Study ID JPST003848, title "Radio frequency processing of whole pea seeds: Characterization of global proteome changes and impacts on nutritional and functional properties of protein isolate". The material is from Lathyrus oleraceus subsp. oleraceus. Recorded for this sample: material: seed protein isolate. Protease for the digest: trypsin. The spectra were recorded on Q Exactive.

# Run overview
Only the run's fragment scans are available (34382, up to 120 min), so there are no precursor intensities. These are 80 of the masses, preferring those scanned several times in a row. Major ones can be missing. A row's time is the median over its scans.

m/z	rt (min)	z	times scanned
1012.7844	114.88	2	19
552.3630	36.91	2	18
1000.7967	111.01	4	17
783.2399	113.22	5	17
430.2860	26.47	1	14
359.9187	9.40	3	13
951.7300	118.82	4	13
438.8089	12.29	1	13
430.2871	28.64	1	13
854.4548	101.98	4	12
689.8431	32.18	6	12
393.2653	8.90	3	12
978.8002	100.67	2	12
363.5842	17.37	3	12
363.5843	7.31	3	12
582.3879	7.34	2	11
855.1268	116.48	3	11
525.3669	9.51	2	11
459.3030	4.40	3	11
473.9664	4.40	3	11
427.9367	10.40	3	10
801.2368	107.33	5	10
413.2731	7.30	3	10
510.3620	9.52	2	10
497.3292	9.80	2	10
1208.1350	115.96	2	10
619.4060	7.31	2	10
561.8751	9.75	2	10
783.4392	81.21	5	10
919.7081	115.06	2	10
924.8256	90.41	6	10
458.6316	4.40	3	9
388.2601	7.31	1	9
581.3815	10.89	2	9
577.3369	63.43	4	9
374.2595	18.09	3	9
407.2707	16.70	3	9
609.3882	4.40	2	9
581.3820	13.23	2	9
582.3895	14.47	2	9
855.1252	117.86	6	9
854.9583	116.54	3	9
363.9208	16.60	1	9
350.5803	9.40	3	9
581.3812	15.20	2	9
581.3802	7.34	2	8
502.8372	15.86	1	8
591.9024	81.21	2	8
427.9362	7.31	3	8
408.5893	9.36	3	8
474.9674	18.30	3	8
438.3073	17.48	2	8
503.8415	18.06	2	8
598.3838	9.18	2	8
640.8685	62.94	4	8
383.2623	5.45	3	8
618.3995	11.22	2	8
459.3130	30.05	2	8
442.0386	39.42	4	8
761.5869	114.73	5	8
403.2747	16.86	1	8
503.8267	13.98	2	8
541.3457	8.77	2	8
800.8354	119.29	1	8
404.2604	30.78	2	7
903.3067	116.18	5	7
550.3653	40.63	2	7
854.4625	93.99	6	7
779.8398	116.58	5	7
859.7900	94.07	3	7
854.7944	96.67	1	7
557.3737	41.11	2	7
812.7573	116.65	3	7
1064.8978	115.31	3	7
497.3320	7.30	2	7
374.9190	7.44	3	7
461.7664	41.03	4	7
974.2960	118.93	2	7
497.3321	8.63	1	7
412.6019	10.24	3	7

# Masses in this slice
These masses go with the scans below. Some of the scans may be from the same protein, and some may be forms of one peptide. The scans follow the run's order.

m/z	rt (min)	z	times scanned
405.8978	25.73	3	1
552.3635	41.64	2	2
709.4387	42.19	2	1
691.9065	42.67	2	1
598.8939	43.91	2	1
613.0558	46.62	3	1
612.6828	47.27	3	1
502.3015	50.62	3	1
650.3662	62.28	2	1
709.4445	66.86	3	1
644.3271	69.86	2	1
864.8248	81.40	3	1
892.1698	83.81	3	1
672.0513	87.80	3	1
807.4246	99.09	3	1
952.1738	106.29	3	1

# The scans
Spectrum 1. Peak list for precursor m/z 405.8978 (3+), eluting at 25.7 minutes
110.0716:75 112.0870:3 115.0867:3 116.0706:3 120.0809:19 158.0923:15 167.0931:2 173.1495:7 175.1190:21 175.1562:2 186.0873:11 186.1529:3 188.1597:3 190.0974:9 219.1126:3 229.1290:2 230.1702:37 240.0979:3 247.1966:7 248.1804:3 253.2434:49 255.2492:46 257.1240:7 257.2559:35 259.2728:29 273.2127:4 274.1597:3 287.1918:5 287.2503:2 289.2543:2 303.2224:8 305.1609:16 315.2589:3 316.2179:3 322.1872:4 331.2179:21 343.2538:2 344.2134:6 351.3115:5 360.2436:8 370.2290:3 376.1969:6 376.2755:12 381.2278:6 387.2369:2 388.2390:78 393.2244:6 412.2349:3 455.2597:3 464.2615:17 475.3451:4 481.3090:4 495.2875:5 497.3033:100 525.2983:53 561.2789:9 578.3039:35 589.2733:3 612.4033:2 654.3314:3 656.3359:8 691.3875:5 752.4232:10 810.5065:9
Interpretation: (+229.16)-TGHINAAFR, 75%; alternatively other, 25%
Fragment ions: 110.0716 (immonium H), 112.0870 (immonium R-NH3), 120.0809 (immonium F), 158.0923 (y1-NH3), 175.1190 (y1), 186.0873 (internal NA), 219.1126 (internal AF), 230.1702 (intact tag), 257.1240 (internal NAA), 303.2224 (a1), 305.1609 (y2-NH3), 322.1872 (y2), 331.2179 (b1), 360.2436 (a2), 370.2290 (b2-H2O), 376.1969 (y3-NH3), 388.2390 (b2), 393.2244 (y3), 412.2349 (b6 2+), 464.2615 (y4), 497.3033 (a3), 525.2983 (b3), 561.2789 (y5-NH3), 578.3039 (y5), 691.3875 (y6), 752.4232 (b5)

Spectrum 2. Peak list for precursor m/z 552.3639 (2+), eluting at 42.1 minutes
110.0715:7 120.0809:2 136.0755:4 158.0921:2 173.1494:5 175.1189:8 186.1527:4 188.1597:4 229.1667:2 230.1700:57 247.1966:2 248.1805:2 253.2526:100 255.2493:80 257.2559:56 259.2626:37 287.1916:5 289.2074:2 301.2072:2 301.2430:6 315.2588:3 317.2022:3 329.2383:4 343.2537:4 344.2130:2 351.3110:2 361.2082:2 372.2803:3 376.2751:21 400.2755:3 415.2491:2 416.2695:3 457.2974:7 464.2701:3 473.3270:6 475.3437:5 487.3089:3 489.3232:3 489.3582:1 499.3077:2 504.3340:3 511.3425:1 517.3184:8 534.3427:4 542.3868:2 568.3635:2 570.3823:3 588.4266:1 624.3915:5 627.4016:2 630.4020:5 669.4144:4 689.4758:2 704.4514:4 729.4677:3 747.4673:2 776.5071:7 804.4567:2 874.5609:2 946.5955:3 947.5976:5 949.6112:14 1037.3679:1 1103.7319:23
Interpretation: (+229.16)-GLGIGTK(+229.16), 90%
From: N-acetyltransferase domain-containing protein (KIW84_020038, A0A9D4Y4B2)
Fragment ions: 230.1700 (intact tag), 287.1916 (b1), 344.2130 (y5-NH3 2+), 372.2803 (a2), 376.2751 (y1), 400.2755 (b2), 457.2974 (b3), 517.3184 (y3-NH3), 534.3427 (y3), 542.3868 (a4), 570.3823 (b4), 627.4016 (b5), 630.4020 (y4-NH3), 704.4514 (y5)

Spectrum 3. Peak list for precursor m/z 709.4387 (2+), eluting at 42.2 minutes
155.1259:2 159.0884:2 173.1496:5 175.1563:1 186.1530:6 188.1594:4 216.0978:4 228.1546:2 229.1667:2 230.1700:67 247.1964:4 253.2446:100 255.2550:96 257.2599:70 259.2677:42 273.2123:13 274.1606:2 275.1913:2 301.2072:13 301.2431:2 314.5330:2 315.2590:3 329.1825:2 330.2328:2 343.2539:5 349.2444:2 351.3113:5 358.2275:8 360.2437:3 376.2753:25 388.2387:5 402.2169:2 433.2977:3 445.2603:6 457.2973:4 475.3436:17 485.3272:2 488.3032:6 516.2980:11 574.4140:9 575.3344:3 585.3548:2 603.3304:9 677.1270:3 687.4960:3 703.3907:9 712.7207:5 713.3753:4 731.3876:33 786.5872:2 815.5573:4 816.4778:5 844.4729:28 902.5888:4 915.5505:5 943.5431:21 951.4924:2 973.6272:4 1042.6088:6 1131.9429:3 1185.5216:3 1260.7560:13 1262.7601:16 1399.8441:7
Interpretation: (+229.16)-ASGASQLVVK(+229.16), 90%
From: argininosuccinate synthase (KIW84_042023, A0A9D4XBQ5)
Fragment ions: 216.0978 (internal SGA), 230.1700 (intact tag), 273.2123 (a1), 301.2072 (b1), 329.1825 (internal SQL), 360.2437 (a2), 376.2753 (y1), 388.2387 (b2), 445.2603 (b3), 475.3436 (y2), 488.3032 (a4), 516.2980 (b4), 574.4140 (y3), 575.3344 (a5), 603.3304 (b5), 687.4960 (y4), 703.3907 (a6), 713.3753 (b6-H2O), 731.3876 (b6), 815.5573 (y5), 816.4778 (a7), 844.4729 (b7), 902.5888 (y6), 915.5505 (a8), 943.5431 (b8), 973.6272 (y7), 1042.6088 (b9)

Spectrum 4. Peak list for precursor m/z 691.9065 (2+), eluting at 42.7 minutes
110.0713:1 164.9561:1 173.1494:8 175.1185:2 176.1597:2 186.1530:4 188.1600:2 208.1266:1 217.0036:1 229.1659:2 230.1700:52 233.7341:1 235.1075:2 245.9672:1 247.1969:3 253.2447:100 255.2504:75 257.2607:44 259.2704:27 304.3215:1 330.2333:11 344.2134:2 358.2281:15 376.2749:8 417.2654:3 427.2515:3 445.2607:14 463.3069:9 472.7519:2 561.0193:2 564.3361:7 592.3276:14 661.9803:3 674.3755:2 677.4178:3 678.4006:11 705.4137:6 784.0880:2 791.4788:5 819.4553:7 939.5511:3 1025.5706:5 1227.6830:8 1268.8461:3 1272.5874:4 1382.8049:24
Interpretation: (+229.16)-QSFLNTSK(+229.16), 99%
From: Variant 2, Ras- protein RABH1e (KIW84_071464, A0A9D4VIC2)
Fragment ions: 230.1700 (intact tag), 330.2333 (a1), 358.2281 (b1), 376.2749 (y1), 417.2654 (a2), 427.2515 (b2-H2O), 445.2607 (b2), 463.3069 (y2), 564.3361 (a3), 592.3276 (b3), 677.4178 (a4), 678.4006 (y4), 705.4137 (b4), 791.4788 (y5), 819.4553 (b5), 1382.8049 (prec)

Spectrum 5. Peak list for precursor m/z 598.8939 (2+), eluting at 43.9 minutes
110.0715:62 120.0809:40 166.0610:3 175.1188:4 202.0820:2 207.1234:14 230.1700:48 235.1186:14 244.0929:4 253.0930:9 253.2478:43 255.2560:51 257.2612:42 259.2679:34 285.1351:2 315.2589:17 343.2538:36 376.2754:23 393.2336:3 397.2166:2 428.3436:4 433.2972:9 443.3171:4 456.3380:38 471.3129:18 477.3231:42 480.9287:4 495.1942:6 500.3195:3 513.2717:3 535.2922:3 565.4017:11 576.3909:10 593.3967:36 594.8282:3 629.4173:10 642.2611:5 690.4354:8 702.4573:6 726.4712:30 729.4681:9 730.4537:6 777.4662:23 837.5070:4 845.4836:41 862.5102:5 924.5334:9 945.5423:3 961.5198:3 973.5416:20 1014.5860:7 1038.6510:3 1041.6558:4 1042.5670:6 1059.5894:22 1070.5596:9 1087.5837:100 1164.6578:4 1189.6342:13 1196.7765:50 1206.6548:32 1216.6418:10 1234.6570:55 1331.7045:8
Interpretation: (+229.16)-LQPPVGK(+229.16), 70%; alternatively other, 30%
From: Ubiquitin-like domain-containing protein (KIW84_060017, A0A9D4VZP3), if the peptide is right
Fragment ions: 230.1700 (intact tag), 315.2589 (a1), 343.2538 (b1), 376.2754 (y1), 433.2972 (y2), 443.3171 (a2), 471.3129 (b2), 629.4173 (y4), 726.4712 (y5), 837.5070 (y6-NH3), 1196.7765 (prec)

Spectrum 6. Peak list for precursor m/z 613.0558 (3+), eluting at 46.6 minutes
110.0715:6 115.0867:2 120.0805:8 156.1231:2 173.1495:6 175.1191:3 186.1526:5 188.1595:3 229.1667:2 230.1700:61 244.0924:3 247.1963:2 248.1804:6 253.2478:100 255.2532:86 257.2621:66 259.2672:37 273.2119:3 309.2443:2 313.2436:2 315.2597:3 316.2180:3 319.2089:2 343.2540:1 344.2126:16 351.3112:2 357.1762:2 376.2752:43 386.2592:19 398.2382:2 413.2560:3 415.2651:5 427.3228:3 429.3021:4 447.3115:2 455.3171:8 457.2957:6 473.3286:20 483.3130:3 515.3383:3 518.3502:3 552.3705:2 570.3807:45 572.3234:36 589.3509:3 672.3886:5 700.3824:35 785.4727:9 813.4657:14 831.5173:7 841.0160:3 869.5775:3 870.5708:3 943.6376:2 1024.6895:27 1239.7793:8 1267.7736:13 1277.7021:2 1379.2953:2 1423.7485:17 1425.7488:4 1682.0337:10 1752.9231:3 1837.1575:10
Interpretation: (+229.16)-NIDQIPK(+229.16)PPK(+229.16), 99%
From: Soyasaponin III rhamnosyltransferase (KIW84_015765, A0A9D5H1C9)
Fragment ions: 230.1700 (intact tag), 316.2180 (a1), 344.2126 (b1), 357.1762 (internal IDQ), 376.2752 (y1), 429.3021 (a2), 455.3171 (y2-H2O), 457.2957 (b2), 473.3286 (y2), 552.3705 (y3-H2O), 570.3807 (y3), 572.3234 (b3), 672.3886 (a4), 700.3824 (b4), 785.4727 (a5), 813.4657 (b5), 1024.6895 (y5), 1239.7793 (a7), 1267.7736 (b7), 1837.1575 (prec)

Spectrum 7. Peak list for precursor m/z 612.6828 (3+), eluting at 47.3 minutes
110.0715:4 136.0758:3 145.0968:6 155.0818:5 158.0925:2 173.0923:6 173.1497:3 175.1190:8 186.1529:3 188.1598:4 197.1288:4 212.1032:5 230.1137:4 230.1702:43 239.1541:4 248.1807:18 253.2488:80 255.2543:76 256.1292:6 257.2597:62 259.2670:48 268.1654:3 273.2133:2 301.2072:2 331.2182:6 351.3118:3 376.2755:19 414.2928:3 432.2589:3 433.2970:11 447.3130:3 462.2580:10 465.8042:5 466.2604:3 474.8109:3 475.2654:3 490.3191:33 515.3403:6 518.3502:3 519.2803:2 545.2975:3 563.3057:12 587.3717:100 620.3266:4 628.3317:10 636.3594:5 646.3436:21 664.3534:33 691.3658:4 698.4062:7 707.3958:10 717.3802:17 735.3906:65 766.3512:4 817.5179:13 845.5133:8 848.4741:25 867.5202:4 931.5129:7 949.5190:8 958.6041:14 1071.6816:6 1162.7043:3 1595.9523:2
Interpretation: (+229.16)-TMTTALTATQPGGK(+229.16), 99%
From: Enoyl reductase (ER) domain-containing protein (KIW84_013055, A0A9D5BJB5)
Fragment ions: 145.0968 (internal TA-CO), 155.0818 (internal PG), 173.0923 (internal TA), 212.1032 (internal PGG), 230.1137 (internal TQ), 230.1702 (intact tag), 331.2182 (b1), 376.2755 (y1), 433.2970 (y2), 462.2580 (b2), 490.3191 (y3), 545.2975 (b3-H2O), 563.3057 (b3), 587.3717 (y4), 636.3594 (a4), 646.3436 (b4-H2O), 664.3534 (b4), 698.4062 (y5-NH3), 707.3958 (a5), 717.3802 (b5-H2O), 735.3906 (b5), 848.4741 (b6), 931.5129 (b7-H2O), 949.5190 (b7)

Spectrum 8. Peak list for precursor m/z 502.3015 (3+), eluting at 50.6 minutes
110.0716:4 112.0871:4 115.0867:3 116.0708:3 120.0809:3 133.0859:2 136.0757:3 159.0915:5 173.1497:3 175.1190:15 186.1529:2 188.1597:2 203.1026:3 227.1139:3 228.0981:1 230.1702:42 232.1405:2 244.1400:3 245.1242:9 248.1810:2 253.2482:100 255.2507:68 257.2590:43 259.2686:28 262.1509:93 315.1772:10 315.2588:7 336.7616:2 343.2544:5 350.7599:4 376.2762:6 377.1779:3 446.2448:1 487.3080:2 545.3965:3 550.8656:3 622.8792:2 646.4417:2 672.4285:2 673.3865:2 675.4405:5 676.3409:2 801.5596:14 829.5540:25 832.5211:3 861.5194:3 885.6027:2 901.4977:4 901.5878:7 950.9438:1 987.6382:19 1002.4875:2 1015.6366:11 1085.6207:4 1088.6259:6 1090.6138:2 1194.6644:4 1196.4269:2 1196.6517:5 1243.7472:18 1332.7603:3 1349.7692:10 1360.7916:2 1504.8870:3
Interpretation: (+229.16)-IK(+229.16)EWLDSR, 99%
From: Soyasaponin III rhamnosyltransferase (KIW84_015765, A0A9D5H1C9)
Fragment ions: 112.0871 (immonium R-NH3), 159.0915 (immonium W), 175.1190 (y1), 230.1702 (intact tag), 244.1400 (y2-H2O), 245.1242 (y2-NH3), 262.1509 (y2), 315.2588 (a1), 343.2544 (b1), 350.7599 (b2 2+), 377.1779 (y3), 673.3865 (internal K(+229.16)EW), 676.3409 (y5), 801.5596 (a3), 829.5540 (b3), 987.6382 (a4), 1015.6366 (b4), 1243.7472 (b6), 1504.8870 (prec)

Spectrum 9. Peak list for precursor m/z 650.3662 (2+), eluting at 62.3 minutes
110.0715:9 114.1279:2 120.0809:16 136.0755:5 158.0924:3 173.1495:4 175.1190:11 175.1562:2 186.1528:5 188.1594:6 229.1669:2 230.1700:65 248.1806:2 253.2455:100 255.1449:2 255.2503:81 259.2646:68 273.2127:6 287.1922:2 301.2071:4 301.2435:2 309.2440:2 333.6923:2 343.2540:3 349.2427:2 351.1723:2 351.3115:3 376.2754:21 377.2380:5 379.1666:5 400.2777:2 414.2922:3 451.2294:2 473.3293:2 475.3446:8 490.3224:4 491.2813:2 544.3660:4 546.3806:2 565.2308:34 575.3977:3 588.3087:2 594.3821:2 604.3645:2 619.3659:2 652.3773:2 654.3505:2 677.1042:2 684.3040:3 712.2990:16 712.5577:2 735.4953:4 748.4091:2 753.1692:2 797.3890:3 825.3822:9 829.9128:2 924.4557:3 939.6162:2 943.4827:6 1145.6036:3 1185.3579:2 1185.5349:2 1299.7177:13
Interpretation: [+229.1629]-C[+45.9877]ADFIVK[+229.1629], 70%; alternatively other, 30%
From: Enoyl reductase (ER) domain-containing protein (KIW84_013055, A0A9D5BJB5), if the peptide is right
Fragment ions: 120.0809 (immonium F), 230.1700 (intact tag), 351.1723 (a1), 376.2754 (y1), 379.1666 (b1), 475.3446 (y2), 565.2308 (b3), 684.3040 (a4), 712.2990 (b4), 735.4953 (y4), 797.3890 (a5), 825.3822 (b5), 924.4557 (b6), 1299.7177 (prec)

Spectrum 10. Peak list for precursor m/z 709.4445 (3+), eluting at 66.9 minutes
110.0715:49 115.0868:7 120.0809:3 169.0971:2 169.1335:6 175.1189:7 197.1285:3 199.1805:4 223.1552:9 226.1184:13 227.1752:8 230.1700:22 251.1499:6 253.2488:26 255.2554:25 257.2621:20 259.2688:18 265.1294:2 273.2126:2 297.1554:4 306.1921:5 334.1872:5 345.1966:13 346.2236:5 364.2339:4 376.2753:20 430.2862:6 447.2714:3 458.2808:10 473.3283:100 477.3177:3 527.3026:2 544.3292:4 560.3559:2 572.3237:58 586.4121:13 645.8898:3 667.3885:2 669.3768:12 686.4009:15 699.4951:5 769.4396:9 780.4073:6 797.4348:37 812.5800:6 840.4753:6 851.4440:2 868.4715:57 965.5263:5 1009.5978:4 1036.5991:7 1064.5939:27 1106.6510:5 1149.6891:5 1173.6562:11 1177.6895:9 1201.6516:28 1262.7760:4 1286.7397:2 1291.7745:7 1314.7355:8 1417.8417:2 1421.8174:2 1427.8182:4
Interpretation: (+229.16)-DINPQAPVHILIIPK(+229.16), 99%
From: Histidine triad nucleotide-binding protein 1 (KIW84_012263, A0A9D5GW15)
Fragment ions: 110.0715 (immonium H), 169.0971 (internal AP), 169.1335 (internal PV-CO), 197.1285 (internal PV), 199.1805 (internal IL-CO), 223.1552 (internal HI-CO), 226.1184 (internal PQ), 227.1752 (internal IL), 230.1700 (intact tag), 251.1499 (internal HI), 297.1554 (internal PQA), 334.1872 (internal PVH), 345.1966 (b1), 364.2339 (internal HIL), 376.2753 (y1), 430.2862 (a2), 447.2714 (internal PVHI), 458.2808 (b2), 473.3283 (y2), 477.3177 (internal HILI), 544.3292 (a3), 560.3559 (internal PVHIL), 572.3237 (b3), 586.4121 (y3), 669.3768 (b4), 699.4951 (y4), 769.4396 (a5), 780.4073 (b5-NH3), 797.4348 (b5), 812.5800 (y5), 840.4753 (a6), 851.4440 (b6-NH3), 868.4715 (b6), 965.5263 (b7), 1036.5991 (a8), 1064.5939 (b8), 1173.6562 (a9), 1201.6516 (b9), 1286.7397 (a10), 1314.7355 (b10), 1427.8182 (b11)

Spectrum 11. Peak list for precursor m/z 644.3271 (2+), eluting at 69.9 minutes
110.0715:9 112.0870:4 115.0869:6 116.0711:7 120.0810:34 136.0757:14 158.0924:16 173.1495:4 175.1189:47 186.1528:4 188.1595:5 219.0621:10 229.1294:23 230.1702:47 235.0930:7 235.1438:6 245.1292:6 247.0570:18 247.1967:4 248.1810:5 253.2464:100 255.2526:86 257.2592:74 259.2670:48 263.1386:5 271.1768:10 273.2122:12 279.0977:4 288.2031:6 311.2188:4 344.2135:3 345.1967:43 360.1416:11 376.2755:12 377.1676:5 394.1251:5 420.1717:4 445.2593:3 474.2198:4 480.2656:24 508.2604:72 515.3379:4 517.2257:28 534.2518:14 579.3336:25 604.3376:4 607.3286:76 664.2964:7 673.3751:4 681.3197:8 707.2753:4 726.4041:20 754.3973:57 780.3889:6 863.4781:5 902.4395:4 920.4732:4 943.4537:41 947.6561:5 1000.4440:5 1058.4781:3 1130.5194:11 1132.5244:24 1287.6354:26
Interpretation: [+229.1629]-DYVFPC[+45.9877]LR, 90%
From: argininosuccinate synthase (KIW84_042023, A0A9D4XBQ5)
Fragment ions: 112.0870 (immonium R-NH3), 120.0810 (immonium F), 136.0757 (immonium Y), 158.0924 (y1-NH3), 175.1189 (y1), 219.0621 (internal PC[+45.9877]-CO), 230.1702 (intact tag), 235.1438 (internal YV-CO), 245.1292 (internal FP), 247.0570 (internal PC[+45.9877]), 263.1386 (internal YV), 271.1768 (y2-NH3), 288.2031 (y2), 345.1967 (b1), 360.1416 (internal PC[+45.9877]L), 394.1251 (internal FPC[+45.9877]), 420.1717 (y3-NH3), 480.2656 (a2), 508.2604 (b2), 517.2257 (y4-NH3), 534.2518 (y4), 579.3336 (a3), 607.3286 (b3), 664.2964 (y5-NH3), 681.3197 (y5), 726.4041 (a4), 754.3973 (b4), 780.3889 (y6), 943.4537 (y7), 1000.4440 (b6), 1287.6354 (prec)

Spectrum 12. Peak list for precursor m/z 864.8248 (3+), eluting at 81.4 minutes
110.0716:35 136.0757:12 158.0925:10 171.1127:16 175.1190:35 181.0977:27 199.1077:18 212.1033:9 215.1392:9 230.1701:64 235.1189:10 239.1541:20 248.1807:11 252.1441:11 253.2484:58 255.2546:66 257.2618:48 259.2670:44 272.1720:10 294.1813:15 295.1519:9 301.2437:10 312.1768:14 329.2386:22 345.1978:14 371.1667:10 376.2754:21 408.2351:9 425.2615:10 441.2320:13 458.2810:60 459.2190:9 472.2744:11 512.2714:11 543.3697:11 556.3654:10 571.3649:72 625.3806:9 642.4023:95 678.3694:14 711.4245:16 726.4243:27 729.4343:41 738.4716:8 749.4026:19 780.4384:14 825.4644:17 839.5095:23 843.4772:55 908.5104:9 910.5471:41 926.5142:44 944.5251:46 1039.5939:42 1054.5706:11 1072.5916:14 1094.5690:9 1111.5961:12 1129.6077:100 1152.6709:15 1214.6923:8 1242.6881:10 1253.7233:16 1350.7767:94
Interpretation: (+229.16)-VELASNTQGLPTLEALTTVLHR, 99%
From: Ubiquitin-like domain-containing protein (KIW84_060017, A0A9D4VZP3)
Fragment ions: 110.0716 (immonium H), 158.0925 (y1-NH3), 171.1127 (internal GL), 175.1190 (y1), 181.0977 (internal PT-H2O), 199.1077 (internal PT), 215.1392 (internal TL), 230.1701 (intact tag), 295.1519 (y2-NH3), 301.2437 (a1), 312.1768 (y2), 329.2386 (b1), 408.2351 (y3-NH3), 425.2615 (y3), 441.2320 (internal PTLE), 458.2810 (b2), 512.2714 (internal PTLEA), 543.3697 (a3), 571.3649 (b3), 625.3806 (y5), 642.4023 (b4), 711.4245 (b5-H2O), 726.4243 (y6), 729.4343 (b5), 825.4644 (b6-H2O), 839.5095 (y7), 843.4772 (b6), 910.5471 (y8), 926.5142 (b7-H2O), 944.5251 (b7), 1039.5939 (y9), 1054.5706 (b8-H2O), 1072.5916 (b8), 1111.5961 (b9-H2O), 1129.6077 (b9), 1152.6709 (y10), 1214.6923 (a10), 1242.6881 (b10), 1253.7233 (y11), 1350.7767 (y12)

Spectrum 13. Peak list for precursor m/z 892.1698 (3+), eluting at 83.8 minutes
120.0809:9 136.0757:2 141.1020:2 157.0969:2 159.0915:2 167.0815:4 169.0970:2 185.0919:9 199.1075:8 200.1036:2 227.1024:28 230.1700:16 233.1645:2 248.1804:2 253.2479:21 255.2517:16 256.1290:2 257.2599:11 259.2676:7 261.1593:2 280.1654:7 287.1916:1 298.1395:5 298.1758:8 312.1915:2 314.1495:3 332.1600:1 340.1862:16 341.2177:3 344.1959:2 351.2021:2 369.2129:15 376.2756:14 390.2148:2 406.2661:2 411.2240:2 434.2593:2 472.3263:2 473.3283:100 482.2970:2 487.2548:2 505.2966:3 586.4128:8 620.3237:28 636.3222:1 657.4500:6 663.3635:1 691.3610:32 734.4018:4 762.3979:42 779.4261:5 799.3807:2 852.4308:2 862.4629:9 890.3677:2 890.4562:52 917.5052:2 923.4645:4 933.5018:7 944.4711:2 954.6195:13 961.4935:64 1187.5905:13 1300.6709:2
Interpretation: (+229.16)-GFADAAQAPELFTTAPSLAIPK(+229.16), 99%
From: Uncharacterized protein (KIW84_040073, A0A9D5AMH6)
Fragment ions: 120.0809 (immonium F), 141.1020 (internal AP-CO), 157.0969 (internal PS-CO), 167.0815 (internal PS-H2O), 169.0970 (internal AP), 185.0919 (internal PS), 199.1075 (internal PE-CO), 200.1036 (internal AQ), 227.1024 (internal PE), 230.1700 (intact tag), 233.1645 (internal LF-CO), 256.1290 (internal APS), 261.1593 (internal LF), 280.1654 (internal PSL-H2O), 287.1916 (b1), 298.1395 (internal APE), 298.1758 (internal PSL), 340.1862 (internal PEL), 369.2129 (internal APSL), 376.2756 (y1), 406.2661 (a2), 411.2240 (internal APEL), 434.2593 (b2), 473.3283 (y2), 482.2970 (internal PSLAI), 487.2548 (internal PELF), 505.2966 (b3), 586.4128 (y3), 620.3237 (b4), 657.4500 (y4), 663.3635 (a5), 691.3610 (b5), 734.4018 (a6), 762.3979 (b6), 862.4629 (a7), 890.4562 (b7), 933.5018 (a8), 944.4711 (b8-NH3), 954.6195 (y7), 961.4935 (b8), 1187.5905 (b10), 1300.6709 (b11)

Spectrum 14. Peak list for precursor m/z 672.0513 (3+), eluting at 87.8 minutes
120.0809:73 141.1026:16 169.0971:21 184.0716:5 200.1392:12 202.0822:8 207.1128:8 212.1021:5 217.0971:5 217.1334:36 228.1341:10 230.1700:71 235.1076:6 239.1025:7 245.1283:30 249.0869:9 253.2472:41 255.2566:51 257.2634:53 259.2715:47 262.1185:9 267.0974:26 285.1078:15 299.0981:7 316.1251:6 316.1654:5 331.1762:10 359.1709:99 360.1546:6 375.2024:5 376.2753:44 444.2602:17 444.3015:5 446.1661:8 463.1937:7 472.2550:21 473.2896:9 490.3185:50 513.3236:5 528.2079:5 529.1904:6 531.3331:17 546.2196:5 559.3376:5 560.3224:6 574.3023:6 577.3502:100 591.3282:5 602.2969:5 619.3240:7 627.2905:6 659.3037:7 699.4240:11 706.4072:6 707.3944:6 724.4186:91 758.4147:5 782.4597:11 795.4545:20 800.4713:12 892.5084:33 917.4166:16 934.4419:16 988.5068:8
Interpretation: (+229.16)-TLSPATLLTELNEIGGR, 90%
From: argininosuccinate synthase (KIW84_042023, A0A9D4XBQ5)
Fragment ions: 230.1700 (intact tag), 444.3015 (b2), 513.3236 (b3-H2O), 531.3331 (b3), 699.4240 (b5), 758.4147 (y7), 782.4597 (b6-H2O), 800.4713 (b6), 988.5068 (y9)

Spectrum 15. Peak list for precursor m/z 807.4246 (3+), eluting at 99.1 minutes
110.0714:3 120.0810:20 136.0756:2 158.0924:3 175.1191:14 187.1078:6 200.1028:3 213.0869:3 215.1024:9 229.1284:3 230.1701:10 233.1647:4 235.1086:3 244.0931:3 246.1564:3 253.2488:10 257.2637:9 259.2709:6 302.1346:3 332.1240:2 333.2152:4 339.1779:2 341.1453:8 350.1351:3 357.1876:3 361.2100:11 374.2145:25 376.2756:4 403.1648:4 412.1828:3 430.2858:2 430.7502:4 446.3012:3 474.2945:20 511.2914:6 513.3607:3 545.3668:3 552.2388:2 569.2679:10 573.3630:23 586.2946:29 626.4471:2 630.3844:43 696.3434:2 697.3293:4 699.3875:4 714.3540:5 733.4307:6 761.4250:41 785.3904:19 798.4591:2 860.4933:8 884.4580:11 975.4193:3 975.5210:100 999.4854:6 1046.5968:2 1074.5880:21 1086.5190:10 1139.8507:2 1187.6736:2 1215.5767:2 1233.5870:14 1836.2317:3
Interpretation: (+229.16)-MLVGMVDVIFSDVAQPDQAR, 99%
From: Mediator of RNA polymerase II transcription subunit 36a (KIW84_066277, A0A9D4WHB5)
Fragment ions: 120.0810 (immonium F), 158.0924 (y1-NH3), 175.1191 (y1), 187.1078 (internal VD-CO), 200.1028 (internal AQ), 213.0869 (internal PD), 215.1024 (internal VD), 229.1284 (y2-NH3), 230.1701 (intact tag), 235.1086 (internal FS), 244.0931 (internal DQ), 246.1564 (y2), 302.1346 (internal SDV), 332.1240 (internal FSD-H2O), 333.2152 (a1), 341.1453 (internal QPD), 350.1351 (internal FSD), 357.1876 (y3-NH3), 361.2100 (b1), 374.2145 (y3), 403.1648 (internal GMVD), 412.1828 (internal AQPD), 446.3012 (a2), 474.2945 (b2), 545.3668 (a3), 569.2679 (y5-NH3), 573.3630 (b3), 586.2946 (y5), 630.3844 (b4), 696.3434 (y6-H2O), 697.3293 (y6-NH3), 714.3540 (y6), 733.4307 (a5), 761.4250 (b5), 785.3904 (y7), 860.4933 (b6), 884.4580 (y8), 975.5210 (b7), 999.4854 (y9), 1046.5968 (a8), 1074.5880 (b8), 1086.5190 (y10), 1187.6736 (b9), 1215.5767 (y11-H2O), 1233.5870 (y11)

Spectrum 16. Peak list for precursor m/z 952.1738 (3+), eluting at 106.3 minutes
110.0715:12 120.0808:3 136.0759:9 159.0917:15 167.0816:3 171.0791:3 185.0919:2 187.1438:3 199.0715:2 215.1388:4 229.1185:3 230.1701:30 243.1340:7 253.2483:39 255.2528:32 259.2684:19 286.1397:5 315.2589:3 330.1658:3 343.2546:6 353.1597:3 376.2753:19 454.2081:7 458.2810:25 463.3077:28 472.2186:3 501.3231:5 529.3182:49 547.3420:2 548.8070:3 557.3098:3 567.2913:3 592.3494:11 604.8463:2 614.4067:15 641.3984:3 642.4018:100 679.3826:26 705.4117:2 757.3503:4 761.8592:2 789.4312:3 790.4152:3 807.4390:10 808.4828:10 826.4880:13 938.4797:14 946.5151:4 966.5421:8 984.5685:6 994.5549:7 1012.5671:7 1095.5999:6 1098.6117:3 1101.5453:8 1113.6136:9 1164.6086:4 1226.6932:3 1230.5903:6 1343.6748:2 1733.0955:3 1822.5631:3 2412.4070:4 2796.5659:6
Interpretation: (+229.16)-IDAIPSWTIDGILEYMQSESK(+229.16), 99%
From: Serine/threonine-protein kinase BSK1-like TPR repeats domain-containing protein (KIW84_030318, A0A9D5AYR8)
Fragment ions: 136.0759 (immonium Y), 159.0917 (immonium W), 167.0816 (internal PS-H2O), 185.0919 (internal PS), 187.1438 (internal TI-CO), 215.1388 (internal TI), 229.1185 (internal ID), 230.1701 (intact tag), 243.1340 (internal LE), 286.1397 (internal IDG), 315.2589 (a1), 330.1658 (internal TID), 343.2546 (b1), 376.2753 (y1), 458.2810 (b2), 463.3077 (y2), 472.2186 (internal PSWT), 501.3231 (a3), 529.3182 (b3), 592.3494 (y3), 614.4067 (a4), 642.4018 (b4), 679.3826 (y4), 789.4312 (y5-H2O), 790.4152 (y5-NH3), 807.4390 (y5), 808.4828 (b6-H2O), 826.4880 (b6), 938.4797 (y6), 984.5685 (a7), 994.5549 (b7-H2O), 1012.5671 (b7), 1095.5999 (b8-H2O), 1101.5453 (y7), 1113.6136 (b8), 1226.6932 (b9), 1230.5903 (y8), 1343.6748 (y9)

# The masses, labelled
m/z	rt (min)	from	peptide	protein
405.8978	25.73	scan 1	(+229.16)-TGHINAAFR (uncertain)	-
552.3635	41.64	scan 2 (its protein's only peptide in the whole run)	(+229.16)-GLGIGTK(+229.16)	N-acetyltransferase domain-containing protein (A0A9D4Y4B2) (rests on one peptide)
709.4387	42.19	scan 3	(+229.16)-ASGASQLVVK(+229.16)	argininosuccinate synthase (A0A9D4XBQ5)
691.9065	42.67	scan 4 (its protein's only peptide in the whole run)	(+229.16)-QSFLNTSK(+229.16)	Variant 2, Ras- protein RABH1e (A0A9D4VIC2) (rests on one peptide)
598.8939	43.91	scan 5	(+229.16)-LQPPVGK(+229.16) (uncertain)	Ubiquitin-like domain-containing protein (A0A9D4VZP3), if the peptide is right
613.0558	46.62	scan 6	(+229.16)-NIDQIPK(+229.16)PPK(+229.16)	Soyasaponin III rhamnosyltransferase (A0A9D5H1C9)
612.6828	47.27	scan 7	(+229.16)-TMTTALTATQPGGK(+229.16)	Enoyl reductase (ER) domain-containing protein (A0A9D5BJB5)
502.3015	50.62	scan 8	(+229.16)-IK(+229.16)EWLDSR	Soyasaponin III rhamnosyltransferase (A0A9D5H1C9)
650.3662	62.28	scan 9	[+229.1629]-C[+45.9877]ADFIVK[+229.1629] (uncertain)	Enoyl reductase (ER) domain-containing protein (A0A9D5BJB5), if the peptide is right
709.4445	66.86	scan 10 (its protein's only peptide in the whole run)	(+229.16)-DINPQAPVHILIIPK(+229.16)	Histidine triad nucleotide-binding protein 1 (A0A9D5GW15) (rests on one peptide)
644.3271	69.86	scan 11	[+229.1629]-DYVFPC[+45.9877]LR	argininosuccinate synthase (A0A9D4XBQ5)
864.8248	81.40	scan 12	(+229.16)-VELASNTQGLPTLEALTTVLHR	Ubiquitin-like domain-containing protein (A0A9D4VZP3)
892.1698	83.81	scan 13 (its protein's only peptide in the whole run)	(+229.16)-GFADAAQAPELFTTAPSLAIPK(+229.16)	Uncharacterized protein (A0A9D5AMH6) (rests on one peptide)
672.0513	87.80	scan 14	(+229.16)-TLSPATLLTELNEIGGR	argininosuccinate synthase (A0A9D4XBQ5)
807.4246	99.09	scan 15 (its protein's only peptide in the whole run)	(+229.16)-MLVGMVDVIFSDVAQPDQAR	Mediator of RNA polymerase II transcription subunit 36a (A0A9D4WHB5) (rests on one peptide)
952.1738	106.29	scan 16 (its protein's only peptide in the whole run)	(+229.16)-IDAIPSWTIDGILEYMQSESK(+229.16)	Serine/threonine-protein kinase BSK1-like TPR repeats domain-containing protein (A0A9D5AYR8) (rests on one peptide)

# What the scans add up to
- Scans 3, 11 and 14: 3 peptides of argininosuccinate synthase (KIW84_042023, A0A9D4XBQ5). These scans cover residues 131-140, 149-156 and 313-329 of its 478 residues.
- Scans 6 and 8: 2 peptides of Soyasaponin III rhamnosyltransferase (KIW84_015765, A0A9D5H1C9). These scans cover residues 59-68 and 278-285 of its 481 residues.